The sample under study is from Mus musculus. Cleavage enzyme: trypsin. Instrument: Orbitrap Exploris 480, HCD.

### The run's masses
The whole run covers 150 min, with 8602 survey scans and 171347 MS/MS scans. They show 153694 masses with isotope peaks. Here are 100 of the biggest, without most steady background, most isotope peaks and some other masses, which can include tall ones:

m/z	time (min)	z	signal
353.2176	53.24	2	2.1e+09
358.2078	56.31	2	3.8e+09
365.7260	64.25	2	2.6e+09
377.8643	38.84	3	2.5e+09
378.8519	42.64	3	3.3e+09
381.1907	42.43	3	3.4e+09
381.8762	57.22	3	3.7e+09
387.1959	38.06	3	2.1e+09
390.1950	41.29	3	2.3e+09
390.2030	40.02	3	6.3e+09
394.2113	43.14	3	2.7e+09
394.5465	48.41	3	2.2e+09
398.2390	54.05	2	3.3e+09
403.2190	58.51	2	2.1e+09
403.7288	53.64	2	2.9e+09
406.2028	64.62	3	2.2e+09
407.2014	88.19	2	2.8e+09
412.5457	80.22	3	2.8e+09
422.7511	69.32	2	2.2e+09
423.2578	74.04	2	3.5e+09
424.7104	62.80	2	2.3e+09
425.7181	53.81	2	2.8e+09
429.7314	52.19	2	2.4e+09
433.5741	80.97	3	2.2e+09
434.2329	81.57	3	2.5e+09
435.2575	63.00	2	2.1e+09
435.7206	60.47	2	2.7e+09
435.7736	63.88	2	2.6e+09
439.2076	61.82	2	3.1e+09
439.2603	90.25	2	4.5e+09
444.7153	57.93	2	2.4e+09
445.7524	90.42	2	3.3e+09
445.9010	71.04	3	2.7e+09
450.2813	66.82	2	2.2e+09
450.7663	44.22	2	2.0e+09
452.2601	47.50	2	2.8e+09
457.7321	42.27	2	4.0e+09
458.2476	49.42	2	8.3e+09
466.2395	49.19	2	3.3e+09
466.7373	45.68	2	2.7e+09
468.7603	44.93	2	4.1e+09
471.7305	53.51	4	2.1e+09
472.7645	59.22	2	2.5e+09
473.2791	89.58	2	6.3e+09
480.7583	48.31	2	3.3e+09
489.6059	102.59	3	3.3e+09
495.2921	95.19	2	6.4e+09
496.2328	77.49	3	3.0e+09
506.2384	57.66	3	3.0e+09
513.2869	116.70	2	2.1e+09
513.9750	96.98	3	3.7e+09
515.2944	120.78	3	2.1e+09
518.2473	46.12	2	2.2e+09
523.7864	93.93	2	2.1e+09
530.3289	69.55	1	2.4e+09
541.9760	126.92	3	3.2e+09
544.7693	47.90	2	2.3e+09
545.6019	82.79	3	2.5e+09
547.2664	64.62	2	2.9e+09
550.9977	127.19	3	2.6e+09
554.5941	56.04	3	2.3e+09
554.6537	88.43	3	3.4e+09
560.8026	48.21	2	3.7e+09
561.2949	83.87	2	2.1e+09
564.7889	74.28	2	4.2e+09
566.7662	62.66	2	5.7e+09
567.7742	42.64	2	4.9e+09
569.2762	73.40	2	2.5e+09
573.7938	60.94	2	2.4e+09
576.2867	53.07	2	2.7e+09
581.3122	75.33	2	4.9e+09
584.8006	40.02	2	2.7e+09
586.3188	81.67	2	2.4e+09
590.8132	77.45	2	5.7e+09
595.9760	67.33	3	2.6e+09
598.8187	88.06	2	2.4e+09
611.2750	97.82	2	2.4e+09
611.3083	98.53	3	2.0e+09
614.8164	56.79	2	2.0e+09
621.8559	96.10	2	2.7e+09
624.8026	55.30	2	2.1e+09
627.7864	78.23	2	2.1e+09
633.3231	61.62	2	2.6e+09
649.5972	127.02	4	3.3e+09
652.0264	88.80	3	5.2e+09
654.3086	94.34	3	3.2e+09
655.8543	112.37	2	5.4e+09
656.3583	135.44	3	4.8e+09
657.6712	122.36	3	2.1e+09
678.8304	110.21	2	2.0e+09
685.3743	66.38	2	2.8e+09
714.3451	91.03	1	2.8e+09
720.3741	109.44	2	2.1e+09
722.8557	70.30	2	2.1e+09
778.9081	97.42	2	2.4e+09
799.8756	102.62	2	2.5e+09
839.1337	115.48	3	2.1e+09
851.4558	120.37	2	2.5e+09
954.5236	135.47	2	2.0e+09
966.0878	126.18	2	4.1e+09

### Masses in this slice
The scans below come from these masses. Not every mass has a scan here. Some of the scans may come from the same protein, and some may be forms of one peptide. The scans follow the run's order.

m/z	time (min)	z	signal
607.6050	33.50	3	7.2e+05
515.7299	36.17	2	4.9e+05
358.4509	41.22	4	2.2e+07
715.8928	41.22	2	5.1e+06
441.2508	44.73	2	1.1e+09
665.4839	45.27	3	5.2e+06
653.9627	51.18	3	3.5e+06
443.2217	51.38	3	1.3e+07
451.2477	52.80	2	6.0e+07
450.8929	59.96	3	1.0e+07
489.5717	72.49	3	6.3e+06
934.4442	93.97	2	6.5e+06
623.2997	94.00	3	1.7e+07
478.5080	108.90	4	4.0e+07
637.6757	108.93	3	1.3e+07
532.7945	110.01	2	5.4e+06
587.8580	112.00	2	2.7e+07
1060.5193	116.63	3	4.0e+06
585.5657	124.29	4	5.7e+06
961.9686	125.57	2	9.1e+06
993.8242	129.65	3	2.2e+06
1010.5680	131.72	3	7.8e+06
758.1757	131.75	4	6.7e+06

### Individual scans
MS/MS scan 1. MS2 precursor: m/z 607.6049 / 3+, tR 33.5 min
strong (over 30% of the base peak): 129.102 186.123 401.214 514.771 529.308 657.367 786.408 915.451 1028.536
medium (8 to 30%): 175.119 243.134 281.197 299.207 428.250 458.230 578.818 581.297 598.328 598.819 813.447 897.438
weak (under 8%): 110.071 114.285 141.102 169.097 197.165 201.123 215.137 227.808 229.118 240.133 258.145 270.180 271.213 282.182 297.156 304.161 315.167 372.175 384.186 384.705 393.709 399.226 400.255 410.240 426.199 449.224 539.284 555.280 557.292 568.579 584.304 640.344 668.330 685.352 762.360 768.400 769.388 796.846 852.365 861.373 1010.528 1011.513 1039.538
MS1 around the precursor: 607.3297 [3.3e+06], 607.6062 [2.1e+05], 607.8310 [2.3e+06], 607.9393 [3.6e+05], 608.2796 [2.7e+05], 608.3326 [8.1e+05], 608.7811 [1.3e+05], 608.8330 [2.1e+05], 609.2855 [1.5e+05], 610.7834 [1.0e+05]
Call: VEGEKEEEEGKDGEEK, 60%
Source protein: GDNF-inducible zinc finger protein 1 (Gzf1, Q4VBD9), if the peptide is right
Fragment ions:
- y1-H2O+, 129.10
- a2+, 201.12
- y14++, 796.85
- y15++, 861.37
- y7+, 762.36
- y15-H2O++, 852.37
- b2+, 229.12
- a3+, 258.15
Probably mixed in: GKLEEQKPER [z=2] - y1+ 175.12, b2+ 186.12, b3+ 299.21, y2+ 304.16, y3+ 401.21, b4+ 428.25, y4+ 529.31, b5+ 557.29, y5+ 657.37, b6+ 685.35, y6+ 786.41, b7+ 813.45, y7+ 915.45, y8+ 1028.54, b9+ 1039.54

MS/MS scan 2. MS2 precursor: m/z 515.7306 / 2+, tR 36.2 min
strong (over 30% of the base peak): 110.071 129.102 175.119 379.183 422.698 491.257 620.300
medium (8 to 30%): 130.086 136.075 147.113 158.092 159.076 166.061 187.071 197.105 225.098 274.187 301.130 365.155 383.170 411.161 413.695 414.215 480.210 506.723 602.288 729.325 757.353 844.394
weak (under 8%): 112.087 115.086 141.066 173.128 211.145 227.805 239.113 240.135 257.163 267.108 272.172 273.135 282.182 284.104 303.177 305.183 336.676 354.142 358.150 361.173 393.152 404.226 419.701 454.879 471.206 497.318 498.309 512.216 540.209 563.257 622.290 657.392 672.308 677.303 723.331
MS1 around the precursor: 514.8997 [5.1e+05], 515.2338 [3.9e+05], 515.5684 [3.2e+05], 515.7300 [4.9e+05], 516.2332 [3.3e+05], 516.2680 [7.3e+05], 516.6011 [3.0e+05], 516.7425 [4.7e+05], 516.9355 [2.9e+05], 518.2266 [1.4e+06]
Call: ADSHESTQR, 99%
Source protein: Proteasome activator complex subunit 4 (Psme4, Q5SSW2)
Fragment ions:
- imm(H), 110.07
- y5+, 620.30
- y6++, 379.18
- y4+, 491.26
- y7++, 422.70
- y1+, 175.12
- internal-SH, 225.10
- y6+, 757.35
- b2+, 187.07
- y7+, 844.39
- y7-H2O++, 413.70
- y8++, 480.21
- y5-H2O+, 602.29
- a4+, 383.17
- a2+, 159.08
- internal-SH-CO, 197.11
- y1-NH3+, 158.09
- prec-H2O++, 506.72
- b4+, 411.16
- y3+, 404.23
- internal-SHE, 354.14
- b5+, 540.21
- imm(R-NH3), 112.09
- internal-HE, 267.11
- b4-H2O+, 393.15
- internal-HE-CO, 239.11
- y2+, 303.18
- y8-H2O++, 471.21

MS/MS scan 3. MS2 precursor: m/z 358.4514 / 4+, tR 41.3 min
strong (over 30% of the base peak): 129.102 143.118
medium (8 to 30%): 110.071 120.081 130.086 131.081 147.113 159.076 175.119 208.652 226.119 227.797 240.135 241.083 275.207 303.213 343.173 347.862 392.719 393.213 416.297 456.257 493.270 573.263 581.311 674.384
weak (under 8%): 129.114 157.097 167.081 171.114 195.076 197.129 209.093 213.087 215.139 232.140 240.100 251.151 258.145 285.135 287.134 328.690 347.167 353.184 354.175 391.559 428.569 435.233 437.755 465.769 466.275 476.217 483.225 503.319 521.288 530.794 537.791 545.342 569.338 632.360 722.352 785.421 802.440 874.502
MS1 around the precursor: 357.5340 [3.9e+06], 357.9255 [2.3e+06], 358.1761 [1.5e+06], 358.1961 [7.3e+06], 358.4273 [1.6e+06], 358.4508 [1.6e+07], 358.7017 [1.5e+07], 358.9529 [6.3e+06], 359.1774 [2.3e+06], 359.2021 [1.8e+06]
Call: VGISAENKEVEKK, 99%
Source protein: PSME3-interacting protein (Psme3ip1, Q91WE2)
Fragment ions:
- a2+, 129.10
- y1+, 147.11
- y1-NH3+, 130.09
- y10++, 581.31
- internal-GIS-H2O, 240.14
- y8-H2O++, 493.27
- y2+, 275.21
- y9++, 537.79
- y7+, 874.50
- y5+, 632.36
- internal-GIS, 258.15
- b2+, 157.10
- y4+, 503.32
- y7++, 437.76

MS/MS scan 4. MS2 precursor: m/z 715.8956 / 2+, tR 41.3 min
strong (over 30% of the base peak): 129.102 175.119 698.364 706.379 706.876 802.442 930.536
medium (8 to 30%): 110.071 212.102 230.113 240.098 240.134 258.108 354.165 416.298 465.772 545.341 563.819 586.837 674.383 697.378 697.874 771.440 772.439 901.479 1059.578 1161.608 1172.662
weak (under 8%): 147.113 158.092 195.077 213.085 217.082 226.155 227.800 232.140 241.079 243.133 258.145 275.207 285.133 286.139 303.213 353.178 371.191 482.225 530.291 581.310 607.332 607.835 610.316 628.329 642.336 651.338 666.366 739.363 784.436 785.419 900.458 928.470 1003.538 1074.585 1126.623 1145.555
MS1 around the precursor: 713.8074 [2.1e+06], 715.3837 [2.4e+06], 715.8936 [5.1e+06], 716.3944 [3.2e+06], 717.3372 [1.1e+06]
The same neutral mass as scan 3, at another charge and at about the same time. Recurring here: that scan's y1+, y2+ and y10++.
Call: VGISAENKEVEKK, 90%
Source protein: PSME3-interacting protein (Psme3ip1, Q91WE2)
Fragment ions:
- a2+, 129.10
- y10+, 1161.61
- y1+, 147.11
- y10++, 581.31
- y2+, 275.21
- y9+, 1074.59
- y12++, 666.37
- y8+, 1003.54
- b9+, 928.47

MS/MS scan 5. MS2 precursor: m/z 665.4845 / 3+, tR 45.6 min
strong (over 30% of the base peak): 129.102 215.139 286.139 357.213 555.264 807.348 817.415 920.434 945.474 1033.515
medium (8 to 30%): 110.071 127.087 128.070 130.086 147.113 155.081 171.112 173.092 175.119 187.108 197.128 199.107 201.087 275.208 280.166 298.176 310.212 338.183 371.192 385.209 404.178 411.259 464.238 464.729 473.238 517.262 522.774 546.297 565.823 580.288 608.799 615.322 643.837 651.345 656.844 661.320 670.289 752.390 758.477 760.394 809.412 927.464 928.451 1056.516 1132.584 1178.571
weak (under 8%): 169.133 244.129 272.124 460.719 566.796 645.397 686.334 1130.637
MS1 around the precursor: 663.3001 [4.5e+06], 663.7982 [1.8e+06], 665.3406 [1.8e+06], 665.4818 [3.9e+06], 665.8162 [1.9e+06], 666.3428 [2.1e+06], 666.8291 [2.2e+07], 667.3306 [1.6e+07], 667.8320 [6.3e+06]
Call: not identified
Seems to contain ions of: AEEDKLEQIKK [z=2] - y1+ 147.11, b2+ 201.09, y2+ 275.21, y5+ 645.40, b6+ 686.33, y6+ 758.48, b9+ 1056.52, y9+ 1130.64

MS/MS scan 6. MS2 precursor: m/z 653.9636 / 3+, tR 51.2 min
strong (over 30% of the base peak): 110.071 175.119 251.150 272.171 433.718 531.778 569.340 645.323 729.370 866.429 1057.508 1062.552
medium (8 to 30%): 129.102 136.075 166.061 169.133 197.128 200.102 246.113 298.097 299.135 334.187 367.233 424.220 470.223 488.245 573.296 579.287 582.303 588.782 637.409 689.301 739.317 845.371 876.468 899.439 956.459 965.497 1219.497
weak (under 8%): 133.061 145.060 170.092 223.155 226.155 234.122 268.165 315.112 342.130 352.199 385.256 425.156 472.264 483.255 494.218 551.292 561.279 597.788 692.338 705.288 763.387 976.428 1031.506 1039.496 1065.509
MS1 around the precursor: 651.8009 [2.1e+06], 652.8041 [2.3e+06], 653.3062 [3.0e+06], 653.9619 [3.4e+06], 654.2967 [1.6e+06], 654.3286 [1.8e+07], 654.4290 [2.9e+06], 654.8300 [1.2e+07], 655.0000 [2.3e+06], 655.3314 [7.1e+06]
Call: KPEDPKEC(cam)PEEAYDPR, 90%
Source protein: PSME3-interacting protein (Psme3ip1, Q91WE2)
Fragment ions:
- y2+, 272.17
- y1+, 175.12
- b4+, 470.22
- imm(Y), 136.08
- b2+, 226.16
- y8+, 976.43

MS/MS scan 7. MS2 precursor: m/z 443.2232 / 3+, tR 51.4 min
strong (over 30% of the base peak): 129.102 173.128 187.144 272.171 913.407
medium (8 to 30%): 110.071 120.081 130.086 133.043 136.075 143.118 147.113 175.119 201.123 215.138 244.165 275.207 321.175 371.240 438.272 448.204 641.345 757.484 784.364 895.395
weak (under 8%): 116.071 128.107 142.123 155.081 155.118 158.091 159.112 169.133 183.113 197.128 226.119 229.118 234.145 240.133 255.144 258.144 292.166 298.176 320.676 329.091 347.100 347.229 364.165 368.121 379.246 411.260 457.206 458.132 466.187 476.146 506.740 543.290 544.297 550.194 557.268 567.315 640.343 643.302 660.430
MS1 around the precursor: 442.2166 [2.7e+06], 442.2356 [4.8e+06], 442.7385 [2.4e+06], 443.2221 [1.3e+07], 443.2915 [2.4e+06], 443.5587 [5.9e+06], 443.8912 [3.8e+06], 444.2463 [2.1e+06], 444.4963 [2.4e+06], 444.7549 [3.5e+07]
Call: TLTVEGC(cam)EYKK, 99%
Source protein: Proteasome activator complex subunit 4 (Psme4, Q5SSW2)
Fragment ions:
- a2+, 187.14
- y1-H2O+, 129.10
- y7+, 913.41
- imm(Y), 136.08
- y1+, 147.11
- y6+, 784.36
- y1-NH3+, 130.09
- b2+, 215.14
- y7-H2O+, 895.40
- y7-H2O++, 448.20
- y3+, 438.27
- y2+, 275.21
- imm(C(cam)), 133.04
- b3-H2O+, 298.18
- internal-EGC(cam)-H2O, 329.09
- internal-EGC(cam), 347.10
- b2-H2O+, 197.13
- y4+, 567.32
- y8++, 506.74
- y9++, 557.27
- y7++, 457.21
- internal-EGC(cam)E, 476.15
- b5+, 544.30

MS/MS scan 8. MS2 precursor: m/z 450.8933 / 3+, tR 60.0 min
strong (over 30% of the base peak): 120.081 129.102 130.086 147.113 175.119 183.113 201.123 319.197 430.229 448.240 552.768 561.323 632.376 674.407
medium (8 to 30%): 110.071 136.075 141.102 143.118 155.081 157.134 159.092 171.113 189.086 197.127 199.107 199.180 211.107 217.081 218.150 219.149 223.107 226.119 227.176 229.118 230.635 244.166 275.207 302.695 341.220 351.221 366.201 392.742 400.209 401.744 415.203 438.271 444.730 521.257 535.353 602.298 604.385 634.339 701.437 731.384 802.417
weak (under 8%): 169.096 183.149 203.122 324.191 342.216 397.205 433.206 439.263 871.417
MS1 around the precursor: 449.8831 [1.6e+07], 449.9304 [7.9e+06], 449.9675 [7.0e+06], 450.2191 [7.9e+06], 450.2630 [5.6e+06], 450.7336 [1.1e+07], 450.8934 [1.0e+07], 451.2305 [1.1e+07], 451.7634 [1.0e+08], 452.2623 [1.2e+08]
Call: FVSEAELDERR, 99%
Source protein: PSME3-interacting protein (Psme3ip1, Q91WE2)
Fragment ions:
- imm(F), 120.08
- y1+, 175.12
- y9++, 552.77
- a2+, 219.15
- y7++, 444.73
- y6-H2O++, 400.21
- y3++, 230.64
- y10++, 602.30

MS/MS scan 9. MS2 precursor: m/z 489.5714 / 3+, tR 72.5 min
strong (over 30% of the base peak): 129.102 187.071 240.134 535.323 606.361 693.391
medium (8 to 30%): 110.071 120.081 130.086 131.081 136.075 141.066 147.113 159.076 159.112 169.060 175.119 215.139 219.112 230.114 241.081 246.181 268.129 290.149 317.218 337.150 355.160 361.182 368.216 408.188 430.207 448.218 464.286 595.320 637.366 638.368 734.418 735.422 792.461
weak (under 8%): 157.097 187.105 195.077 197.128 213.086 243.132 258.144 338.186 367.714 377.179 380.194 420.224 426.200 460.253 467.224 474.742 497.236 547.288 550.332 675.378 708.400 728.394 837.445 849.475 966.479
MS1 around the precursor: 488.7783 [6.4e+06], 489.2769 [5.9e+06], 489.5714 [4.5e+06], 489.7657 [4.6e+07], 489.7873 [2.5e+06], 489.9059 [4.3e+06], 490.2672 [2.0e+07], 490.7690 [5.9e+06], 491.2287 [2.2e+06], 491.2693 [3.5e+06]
Call: EEELEELKEYR, 90%
Source protein: PSME3-interacting protein (Psme3ip1, Q91WE2)
Fragment ions:
- y1+, 175.12
- imm(Y), 136.08
- y4+, 595.32
- b2-H2O+, 241.08
- y3+, 467.22
- y7-H2O++, 474.74
- y2+, 338.19
- y6+, 837.45
- y5+, 708.40
- y7+, 966.48
Probably mixed in: EGVSAAFAVK [z=2] - y1+ 147.11, b2+ 187.07, y2+ 246.18, y3+ 317.22, y4+ 464.29, y5+ 535.32, y6+ 606.36, y7+ 693.39, y8+ 792.46

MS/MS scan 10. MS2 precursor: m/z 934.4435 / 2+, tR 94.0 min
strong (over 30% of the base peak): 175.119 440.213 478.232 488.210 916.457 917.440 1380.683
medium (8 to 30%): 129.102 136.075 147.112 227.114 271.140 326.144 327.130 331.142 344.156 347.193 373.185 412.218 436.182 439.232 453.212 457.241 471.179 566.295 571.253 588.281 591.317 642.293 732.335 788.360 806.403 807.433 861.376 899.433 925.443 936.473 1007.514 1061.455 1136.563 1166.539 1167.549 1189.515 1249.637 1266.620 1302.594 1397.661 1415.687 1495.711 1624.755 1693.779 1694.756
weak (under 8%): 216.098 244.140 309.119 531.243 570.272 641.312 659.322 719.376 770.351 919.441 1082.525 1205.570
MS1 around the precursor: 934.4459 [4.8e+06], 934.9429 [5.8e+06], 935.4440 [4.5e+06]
Call: SREDMIEAEQIIYDR, 99%
Source protein: Proteasome activator complex subunit 4 (Psme4, Q5SSW2)
Fragment ions:
- y1+, 175.12
- b4+, 488.21
- y11+, 1380.68
- b14+, 1693.78
- y8+, 1007.51
- y9+, 1136.56
- prec-H2O++, 925.44
- b2-NH3+, 227.11
- b7+, 861.38
- imm(Y), 136.08
- b10+, 1189.52
- y6+, 807.43
- b9+, 1061.46
- b11+, 1302.59
- y10+, 1249.64
- y3+, 453.21
- b4-NH3+, 471.18
- y3-NH3+, 436.18
- y13+, 1624.76
- b12+, 1415.69
- y4+, 566.30
- y12+, 1495.71
- b3+, 373.19
- y7+, 936.47
- b12-H2O+, 1397.66
- b6+, 732.34
- b2+, 244.14
- y7-NH3+, 919.44

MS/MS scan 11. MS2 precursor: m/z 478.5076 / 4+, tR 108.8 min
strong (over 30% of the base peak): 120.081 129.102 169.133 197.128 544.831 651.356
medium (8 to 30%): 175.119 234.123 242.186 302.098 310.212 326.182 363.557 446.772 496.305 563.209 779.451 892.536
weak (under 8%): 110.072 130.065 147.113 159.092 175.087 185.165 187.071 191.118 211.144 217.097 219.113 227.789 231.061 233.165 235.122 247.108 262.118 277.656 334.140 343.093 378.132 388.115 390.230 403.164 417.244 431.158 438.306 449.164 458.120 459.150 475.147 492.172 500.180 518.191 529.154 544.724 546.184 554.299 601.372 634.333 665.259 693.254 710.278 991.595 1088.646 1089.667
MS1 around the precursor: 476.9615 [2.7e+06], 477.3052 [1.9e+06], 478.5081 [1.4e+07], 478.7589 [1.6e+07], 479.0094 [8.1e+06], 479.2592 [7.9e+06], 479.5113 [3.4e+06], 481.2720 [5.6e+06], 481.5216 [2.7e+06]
Call: NFDDAFLPVLKPHLER, 99%
Source protein: Proteasome activator complex subunit 4 (Psme4, Q5SSW2)
Fragment ions:
- y5+, 651.36
- imm(F), 120.08
- y9++, 544.83
- internal-PV-CO, 169.13
- internal-PV, 197.13
- y7+, 892.54
- y9+++, 363.56
- y6+, 779.45
- internal-LK, 242.19
- a2+, 234.12
- internal-LPV, 310.21
- y5++, 326.18
- y8++, 496.31
- y1+, 175.12
- b5+, 563.21
- y7++, 446.77
- internal-DDA, 302.10
- y3+, 417.24
- b2+, 262.12
- b4+, 492.17
- y6++, 390.23
- y9+, 1088.65
- y10++, 601.37
- internal-DD, 231.06
- b6+, 710.28
- y5-NH3+, 634.33
- y4+, 554.30
- y8+, 991.60
- internal-FDDA, 449.16
- b5-NH3+, 546.18
- internal-FDD, 378.13
- internal-PVLK, 438.31
- internal-AF, 219.11
- internal-LP, 211.14
- imm(H), 110.07
- internal-DAF, 334.14
- b6-NH3+, 693.25
- y4++, 277.66
- b4-NH3+, 475.15
- internal-AF-CO, 191.12
- internal-DA, 187.07

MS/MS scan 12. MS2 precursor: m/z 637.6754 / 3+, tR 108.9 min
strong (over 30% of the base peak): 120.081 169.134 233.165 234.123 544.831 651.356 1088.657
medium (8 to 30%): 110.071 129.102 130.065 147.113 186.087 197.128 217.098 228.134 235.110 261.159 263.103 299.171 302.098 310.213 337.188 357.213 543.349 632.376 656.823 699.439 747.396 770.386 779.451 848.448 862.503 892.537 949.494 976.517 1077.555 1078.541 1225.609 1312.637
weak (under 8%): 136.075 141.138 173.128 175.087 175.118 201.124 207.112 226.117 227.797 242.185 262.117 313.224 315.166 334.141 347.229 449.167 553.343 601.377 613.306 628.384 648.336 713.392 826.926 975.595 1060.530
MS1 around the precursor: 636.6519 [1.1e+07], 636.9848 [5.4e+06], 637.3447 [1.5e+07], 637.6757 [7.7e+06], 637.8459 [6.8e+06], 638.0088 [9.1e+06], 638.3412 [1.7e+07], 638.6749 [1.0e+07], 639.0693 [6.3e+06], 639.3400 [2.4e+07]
Same neutral mass as scan 11, at another charge and at about the same time. Shared peaks include scan 11's b2+, y1+, y5+, y6+, y7+, y9+, y9++ and y10++.
Call: NFDDAFLPVLKPHLER, 90%
Source protein: Proteasome activator complex subunit 4 (Psme4, Q5SSW2)
Fragment ions:
- imm(F), 120.08
- y9+, 1088.66
- y5+, 651.36
- y9++, 544.83
- a2+, 234.12
- internal-DDA, 302.10
- y7+, 892.54
- y6+, 779.45
- internal-LPV, 310.21
- imm(H), 110.07
- internal-FDDA, 449.17
- b2+, 262.12
- y10++, 601.38
- y1+, 175.12
- internal-DAF, 334.14
Probably mixed in: QGLLYGVPVSLK [z=2] - y1+ 147.11, b2+ 186.09, b3+ 299.17, y3+ 347.23, y5+ 543.35, y7+ 699.44, y8+ 862.50

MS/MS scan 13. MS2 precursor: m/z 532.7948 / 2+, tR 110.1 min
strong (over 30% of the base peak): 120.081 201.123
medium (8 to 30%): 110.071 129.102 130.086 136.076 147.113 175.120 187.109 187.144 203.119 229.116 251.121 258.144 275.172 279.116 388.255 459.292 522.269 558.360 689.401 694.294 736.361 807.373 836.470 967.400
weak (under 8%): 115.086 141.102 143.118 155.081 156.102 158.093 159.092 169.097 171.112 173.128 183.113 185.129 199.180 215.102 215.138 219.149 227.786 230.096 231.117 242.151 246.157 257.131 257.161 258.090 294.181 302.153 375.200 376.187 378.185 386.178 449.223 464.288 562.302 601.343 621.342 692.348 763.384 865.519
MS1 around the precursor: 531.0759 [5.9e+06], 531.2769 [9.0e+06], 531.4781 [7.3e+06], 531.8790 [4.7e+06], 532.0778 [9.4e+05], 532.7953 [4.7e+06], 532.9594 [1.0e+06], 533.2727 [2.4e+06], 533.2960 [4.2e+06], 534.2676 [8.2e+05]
Call: DIFMVALQK, 99%
Source protein: Proteasome activator complex subunit 4 (Psme4, Q5SSW2)
Fragment ions:
- a2+, 201.12
- imm(F), 120.08
- y1-H2O+, 129.10
- y5+, 558.36
- y7+, 836.47
- y6+, 689.40
- y1+, 147.11
- b2+, 229.12
- y4+, 459.29
- y1-NH3+, 130.09
- internal-FM-CO, 251.12
- internal-MV-CO, 203.12
- y3+, 388.26
- y2-NH3+, 258.14
- y2+, 275.17
- internal-FM, 279.12
- internal-FMV, 378.19
- internal-MVA, 302.15
- internal-FMVA, 449.22
- b3+, 376.19
- y2-H2O+, 257.16
- internal-LQ, 242.15
- internal-MV, 231.12
- internal-VA, 171.11
- internal-AL, 185.13
- internal-VA-CO, 143.12

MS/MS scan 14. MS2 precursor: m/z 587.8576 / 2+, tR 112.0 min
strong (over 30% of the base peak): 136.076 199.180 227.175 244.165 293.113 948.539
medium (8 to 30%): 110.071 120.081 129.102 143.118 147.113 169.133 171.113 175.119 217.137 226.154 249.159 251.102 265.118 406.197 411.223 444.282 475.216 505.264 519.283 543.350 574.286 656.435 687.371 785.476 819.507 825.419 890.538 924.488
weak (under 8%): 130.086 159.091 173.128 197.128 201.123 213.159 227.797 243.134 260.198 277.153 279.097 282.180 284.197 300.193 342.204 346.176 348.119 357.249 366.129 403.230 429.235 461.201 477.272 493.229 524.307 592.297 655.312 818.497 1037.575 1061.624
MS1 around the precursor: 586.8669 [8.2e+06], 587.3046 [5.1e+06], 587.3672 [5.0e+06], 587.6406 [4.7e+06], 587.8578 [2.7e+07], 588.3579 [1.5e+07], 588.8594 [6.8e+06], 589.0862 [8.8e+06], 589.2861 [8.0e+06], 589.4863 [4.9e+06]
Call: LLYELVSIPK, 99%
Source protein: Proteasome activator complex subunit 4 (Psme4, Q5SSW2)
Fragment ions:
- a2+, 199.18
- y2+, 244.17
- imm(Y), 136.08
- b2+, 227.18
- y8+, 948.54
- internal-YE, 293.11
- internal-LYE, 406.20
- y6+, 656.44
- y7+, 785.48
- internal-YE-CO, 265.12
- y4+, 444.28
- y1-H2O+, 129.10
- y5+, 543.35
- y1+, 147.11
- y2-H2O+, 226.15
- internal-LY-CO, 249.16
- b4+, 519.28
- internal-YELV, 505.26
- y3+, 357.25
- internal-SI, 201.12
- internal-LVS-H2O, 282.18
- internal-LY, 277.15
- internal-SI-CO, 173.13
- y9+, 1061.62
- y1-NH3+, 130.09
- internal-EL, 243.13
- internal-ELVS, 429.24
- internal-ELV, 342.20
- internal-LVS, 300.19
- internal-LV, 213.16
Probably mixed in: LMDYSLLVGIHDVER [z=3] - y1+ 175.12, y3+ 403.23, y5+ 655.31, y7+ 825.42, y8+ 924.49, y9+ 1037.58

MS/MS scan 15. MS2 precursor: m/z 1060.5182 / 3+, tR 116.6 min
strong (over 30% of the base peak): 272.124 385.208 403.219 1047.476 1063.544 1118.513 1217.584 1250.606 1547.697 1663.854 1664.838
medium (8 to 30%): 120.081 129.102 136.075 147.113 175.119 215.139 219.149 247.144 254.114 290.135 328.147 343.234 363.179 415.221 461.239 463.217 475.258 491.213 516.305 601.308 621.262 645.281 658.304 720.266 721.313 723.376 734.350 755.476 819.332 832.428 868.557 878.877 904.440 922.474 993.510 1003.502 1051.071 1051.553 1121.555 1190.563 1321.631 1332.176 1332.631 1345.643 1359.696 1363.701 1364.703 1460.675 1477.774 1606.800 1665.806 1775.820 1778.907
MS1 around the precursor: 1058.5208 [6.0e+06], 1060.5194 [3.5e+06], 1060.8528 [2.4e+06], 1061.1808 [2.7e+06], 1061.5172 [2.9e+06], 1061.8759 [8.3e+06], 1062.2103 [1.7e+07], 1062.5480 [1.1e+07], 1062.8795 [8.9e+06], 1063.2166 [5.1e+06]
Call: STTLIYPTEYC(cam)SVPGGFNKPPSEYFPVK selected as M+1, 90%
Source protein: Proteasome activator complex subunit 4 (Psme4, Q5SSW2)
Fragment ions:
- b3-H2O+, 272.12
- y9+, 1063.54
- y15+, 1663.85
- b4-H2O+, 385.21
- y22++, 1250.61
- b4+, 403.22
- y1-H2O+, 129.10
- y3+, 343.23
- internal-PGGFNK, 601.31
- b3+, 290.14
- internal-YPTE, 491.21
- imm(Y), 136.08
- y15++, 832.43
- b5+, 516.31
- imm(F), 120.08
- internal-IYPT, 475.26
- y1+, 147.11
- b22-NH3++, 1190.56

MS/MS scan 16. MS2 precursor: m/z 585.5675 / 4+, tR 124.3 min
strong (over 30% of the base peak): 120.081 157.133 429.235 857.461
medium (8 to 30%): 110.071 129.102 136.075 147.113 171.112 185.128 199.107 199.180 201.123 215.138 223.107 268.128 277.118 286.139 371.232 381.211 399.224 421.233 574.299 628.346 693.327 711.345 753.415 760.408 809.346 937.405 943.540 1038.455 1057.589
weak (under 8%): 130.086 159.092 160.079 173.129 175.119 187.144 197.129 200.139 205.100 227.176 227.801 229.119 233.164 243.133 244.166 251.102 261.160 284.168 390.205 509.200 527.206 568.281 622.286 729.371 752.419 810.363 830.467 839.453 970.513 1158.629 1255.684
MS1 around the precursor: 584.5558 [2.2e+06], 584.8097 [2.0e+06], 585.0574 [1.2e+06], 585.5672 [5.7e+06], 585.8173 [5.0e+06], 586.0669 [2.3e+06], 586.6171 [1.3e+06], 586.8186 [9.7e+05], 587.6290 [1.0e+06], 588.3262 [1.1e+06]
Call: AISYFEIFLPTSLPPELHHK, 99%
Source protein: Proteasome activator complex subunit 4 (Psme4, Q5SSW2)
Fragment ions:
- imm(F), 120.08
- y7+, 857.46
- a2+, 157.13
- y7++, 429.24
- internal-PTS-H2O, 268.13
- y1-H2O+, 129.10
- imm(Y), 136.08
- imm(H), 110.07
- y6+, 760.41
- internal-PTS, 286.14
- b6+, 711.35
- internal-SY-CO, 223.11
- internal-IS, 201.12
- internal-FE, 277.12
- y1+, 147.11
- internal-PT-CO, 171.11
- internal-PT, 199.11
- b2+, 185.13
- internal-PPELH, 574.30
- internal-LPTS, 399.22
- y11++, 628.35
- internal-EI-CO, 215.14
- y9+, 1057.59
- y3+, 421.23
- b6-H2O+, 693.33
- internal-SY, 251.10
- internal-EI, 243.13
- internal-IF-CO, 233.16
- y7-H2O+, 839.45
- internal-FEI, 390.21
- internal-IF, 261.16
- internal-IS-CO, 173.13
- a3+, 244.17
- y1-NH3+, 130.09
- y2+, 284.17
- y11+, 1255.68
- y10+, 1158.63

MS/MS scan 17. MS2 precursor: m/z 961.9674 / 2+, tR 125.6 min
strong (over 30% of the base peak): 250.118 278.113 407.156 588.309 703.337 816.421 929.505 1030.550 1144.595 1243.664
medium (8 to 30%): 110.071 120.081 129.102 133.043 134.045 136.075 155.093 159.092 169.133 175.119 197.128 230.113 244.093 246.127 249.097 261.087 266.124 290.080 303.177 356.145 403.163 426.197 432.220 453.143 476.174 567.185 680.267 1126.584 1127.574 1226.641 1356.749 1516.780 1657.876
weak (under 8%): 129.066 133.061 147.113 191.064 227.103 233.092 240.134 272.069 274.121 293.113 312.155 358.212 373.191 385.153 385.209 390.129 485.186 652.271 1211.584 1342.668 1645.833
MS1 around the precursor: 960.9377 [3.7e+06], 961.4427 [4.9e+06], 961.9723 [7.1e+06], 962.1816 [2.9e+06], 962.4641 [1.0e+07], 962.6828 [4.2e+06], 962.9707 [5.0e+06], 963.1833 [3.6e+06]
Call: NYEC(cam)LVNTLLDGVEQR, 99%
Source protein: Proteasome activator complex subunit 4 (Psme4, Q5SSW2)
Fragment ions:
- y5+, 588.31
- y10+, 1144.60
- y11+, 1243.66
- a2+, 250.12
- b2+, 278.11
- b3+, 407.16
- y7+, 816.42
- y6+, 703.34
- y9+, 1030.55
- y8+, 929.51
- y2+, 303.18
- imm(Y), 136.08
- y10-NH3+, 1127.57
- y1+, 175.12
- y12+, 1356.75
- y3+, 432.22
- y13+, 1516.78
- imm(C(cam)), 133.04
- b4+, 567.19
- internal-EC(cam), 290.08
- b2-NH3+, 261.09
- y11-NH3+, 1226.64
- b5+, 680.27
- y10-H2O+, 1126.58
- internal-C(cam)L-CO, 246.13
- internal-EC(cam)L, 403.16
- internal-YEC(cam), 453.14
- internal-C(cam)L, 274.12
- internal-YE, 293.11
- internal-EC(cam)L-H2O, 385.15
- b3-NH3+, 390.13
- internal-LDGV, 385.21
- internal-EC(cam)-H2O, 272.07
- y14+, 1645.83
- a5+, 652.27
- internal-C(cam)LV, 373.19

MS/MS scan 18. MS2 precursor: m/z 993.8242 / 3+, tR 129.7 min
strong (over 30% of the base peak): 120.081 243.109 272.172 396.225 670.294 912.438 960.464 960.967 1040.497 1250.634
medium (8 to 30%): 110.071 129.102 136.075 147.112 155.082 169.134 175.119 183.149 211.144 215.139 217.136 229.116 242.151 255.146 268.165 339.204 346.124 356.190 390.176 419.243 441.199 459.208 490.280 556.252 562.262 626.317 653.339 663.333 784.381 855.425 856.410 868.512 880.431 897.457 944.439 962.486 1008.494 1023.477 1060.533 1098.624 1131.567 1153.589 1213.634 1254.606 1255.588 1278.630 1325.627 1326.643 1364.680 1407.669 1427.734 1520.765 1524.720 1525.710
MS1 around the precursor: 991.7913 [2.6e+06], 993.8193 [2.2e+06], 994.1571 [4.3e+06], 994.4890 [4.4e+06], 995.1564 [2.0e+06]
Call: LTEDLFNQVPGIQC(cam)NPLQGAMYAFPR, 99%
Source protein: Alanine aminotransferase 2 (Gpt2, Q8BGT5)
Fragment ions:
- y8+, 912.44
- y11+, 1250.63
- y9+, 1040.50
- y17++ isotope, 960.97
- y2+, 272.17
- imm(F), 120.08
- y17++, 960.46
- internal-PGIQ, 396.23
- internal-PGIQC(cam)N, 670.29
- internal-NQ, 243.11
- y6+, 784.38
- imm(Y), 136.08
- y3+, 419.24
- y12+, 1364.68
- y1+, 175.12
- y5+, 653.34
- y7+, 855.43
- y4+, 490.28
- internal-PG, 155.08
- b4+, 459.21
- internal-PGIQC(cam), 556.25
- internal-PL-CO, 183.15
- y13+, 1524.72
- b9+, 1060.53
- y10+, 1153.59
- y9-NH3+, 1023.48
- internal-PGI, 268.17
- internal-TED, 346.12
- b4-H2O+, 441.20
- internal-PLQ, 339.20
- b8-NH3+, 944.44
- internal-DL, 229.12
- y2-NH3+, 255.15
- internal-PL, 211.14
- internal-IQ, 242.15
- b2+, 215.14
- internal-FNQ, 390.18

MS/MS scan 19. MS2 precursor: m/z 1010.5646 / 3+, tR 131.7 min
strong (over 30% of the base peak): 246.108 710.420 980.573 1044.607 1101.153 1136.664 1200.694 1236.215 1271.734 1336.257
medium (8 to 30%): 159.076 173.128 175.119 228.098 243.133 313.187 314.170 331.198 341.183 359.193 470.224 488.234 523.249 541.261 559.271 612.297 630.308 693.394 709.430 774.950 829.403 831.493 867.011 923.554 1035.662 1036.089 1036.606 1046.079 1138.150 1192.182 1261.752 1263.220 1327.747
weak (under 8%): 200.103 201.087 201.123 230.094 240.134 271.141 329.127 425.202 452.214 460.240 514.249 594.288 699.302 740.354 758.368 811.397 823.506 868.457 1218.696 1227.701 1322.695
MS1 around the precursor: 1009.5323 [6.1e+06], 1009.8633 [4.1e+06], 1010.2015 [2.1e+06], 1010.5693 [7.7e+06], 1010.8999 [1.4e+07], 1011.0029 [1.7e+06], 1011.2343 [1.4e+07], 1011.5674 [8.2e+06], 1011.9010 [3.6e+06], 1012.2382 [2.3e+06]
Call: TGSLEAAQALQNLALMRPELVIPPVLER, 99%
Source protein: Proteasome activator complex subunit 4 (Psme4, Q5SSW2)
Fragment ions:
- y20++, 1136.66
- y22++, 1236.22
- y21++, 1200.69
- y23++, 1271.73
- y19++, 1101.15
- y18++, 1044.61
- y24++, 1336.26
- y6+, 710.42
- b3+, 246.11
- y17++, 980.57
- y1+, 175.12
- y21-NH3++, 1192.18
- b3-H2O+, 228.10
- y11+, 1261.75
- y15++, 867.01
- y14++, 831.49
- b6-H2O+, 541.26
- b5-H2O+, 470.22
- b7-H2O+, 612.30
- y12++, 709.43
- b4-H2O+, 341.18
- y16++, 923.55
- y6-NH3+, 693.39
- y13++, 774.95
- b5+, 488.23
- b6+, 559.27
- b2+, 159.08
- y24-NH3++, 1327.75
- internal-LE, 243.13
- internal-QAL, 313.19
- b7+, 630.31
- b9+, 829.40
- y23-NH3++, 1263.22
- y18-NH3++, 1036.09
- y9+, 1035.66
- b4+, 359.19
- internal-LEA, 314.17
- internal-SL-CO, 173.13
- a4+, 331.20
- internal-SL, 201.12
- b9-H2O+, 811.40
- y22-NH3++, 1227.70
- b8+, 758.37
- internal-AQ, 200.10
- b8-H2O+, 740.35
- a5+, 460.24
- y7+, 823.51
- internal-EA, 201.09
- internal-AAQ, 271.14

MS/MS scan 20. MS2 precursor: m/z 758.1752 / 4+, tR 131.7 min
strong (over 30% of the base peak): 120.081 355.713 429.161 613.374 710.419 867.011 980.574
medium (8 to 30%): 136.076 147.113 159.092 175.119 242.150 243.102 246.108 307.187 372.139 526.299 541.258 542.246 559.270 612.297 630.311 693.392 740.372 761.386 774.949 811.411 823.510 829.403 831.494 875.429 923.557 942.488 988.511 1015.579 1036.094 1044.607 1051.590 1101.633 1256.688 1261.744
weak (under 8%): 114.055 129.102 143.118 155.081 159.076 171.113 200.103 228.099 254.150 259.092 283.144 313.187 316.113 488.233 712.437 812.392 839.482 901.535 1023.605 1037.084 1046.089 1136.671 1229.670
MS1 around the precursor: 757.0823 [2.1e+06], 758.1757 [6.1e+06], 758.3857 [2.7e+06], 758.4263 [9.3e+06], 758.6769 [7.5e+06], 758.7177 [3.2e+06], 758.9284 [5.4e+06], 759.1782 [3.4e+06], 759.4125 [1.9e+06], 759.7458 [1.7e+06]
Same neutral mass as scan 19, in a different charge state and at about the same time. Shared peaks include that scan's y11+, y13++, y14++, y15++, y16++, y17++, y18++ and y20++.
Call: TGSLEAAQALQNLALMRPELVIPPVLER, 99%
Source protein: Proteasome activator complex subunit 4 (Psme4, Q5SSW2)
Fragment ions:
- y6+, 710.42
- y15++, 867.01
- y6++, 355.71
- y5+, 613.37
- y17++, 980.57
- y14++, 831.49
- b9+, 829.40
- y18++, 1044.61
- y16++, 923.56
- y1+, 175.12
- y11+, 1261.74
- y13++, 774.95
- y5++, 307.19
- y18-NH3++, 1036.09
- b7-H2O+, 612.30
- b3+, 246.11
- b10+, 942.49
- b6-H2O+, 541.26
- y6-NH3+, 693.39
- b6+, 559.27
- b7+, 630.31
- y7+, 823.51
- internal-LQ, 242.15
- b2+, 159.08
- internal-QAL, 313.19
- y20++, 1136.67
- internal-AQ, 200.10
- b5+, 488.23
- b3-H2O+, 228.10

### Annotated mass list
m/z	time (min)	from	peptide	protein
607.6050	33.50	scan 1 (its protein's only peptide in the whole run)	VEGEKEEEEGKDGEEK (uncertain)	Gzf1, if the peptide is right (rests on one peptide)
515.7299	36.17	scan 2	ADSHESTQR	Psme4
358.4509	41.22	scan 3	VGISAENKEVEKK	Psme3ip1
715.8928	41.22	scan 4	VGISAENKEVEKK	Psme3ip1
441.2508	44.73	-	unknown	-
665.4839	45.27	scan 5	unknown	-
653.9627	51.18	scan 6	KPEDPKEC(cam)PEEAYDPR	Psme3ip1
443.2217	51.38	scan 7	TLTVEGC(cam)EYKK	Psme4
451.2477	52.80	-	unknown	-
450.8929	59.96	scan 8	FVSEAELDERR	Psme3ip1
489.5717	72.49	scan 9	EEELEELKEYR	Psme3ip1
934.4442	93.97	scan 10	SREDMIEAEQIIYDR	Psme4
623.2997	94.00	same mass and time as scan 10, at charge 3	SREDMIEAEQIIYDR	Psme4
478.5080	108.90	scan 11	NFDDAFLPVLKPHLER	Psme4
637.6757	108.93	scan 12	NFDDAFLPVLKPHLER	Psme4
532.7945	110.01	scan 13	DIFMVALQK	Psme4
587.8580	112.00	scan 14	LLYELVSIPK	Psme4
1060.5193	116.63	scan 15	STTLIYPTEYC(cam)SVPGGFNKPPSEYFPVK selected as M+1	Psme4
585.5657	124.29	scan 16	AISYFEIFLPTSLPPELHHK	Psme4
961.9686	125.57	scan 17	NYEC(cam)LVNTLLDGVEQR	Psme4
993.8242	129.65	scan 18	LTEDLFNQVPGIQC(cam)NPLQGAMYAFPR	Gpt2
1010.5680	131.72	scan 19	TGSLEAAQALQNLALMRPELVIPPVLER	Psme4
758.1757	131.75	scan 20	TGSLEAAQALQNLALMRPELVIPPVLER	Psme4

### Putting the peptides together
- Scans 2, 7, 10, 11, 12, 13, 14, 15, 16, 17, 19 and 20: 10 peptides of Proteasome activator complex subunit 4 (Psme4, Q5SSW2). These scans cover residues 101-110, 210-229, 412-439, 600-608, 727-754, 952-962, 1142-1157, 1298-1312, 1351-1366 and 1369-1377 of its 1843 residues.
- Scans 3, 4, 6, 8 and 9: 4 peptides of PSME3-interacting protein (Psme3ip1, Q91WE2). These scans cover residues 15-25, 37-52, 106-116 and 122-134 of its 254 residues.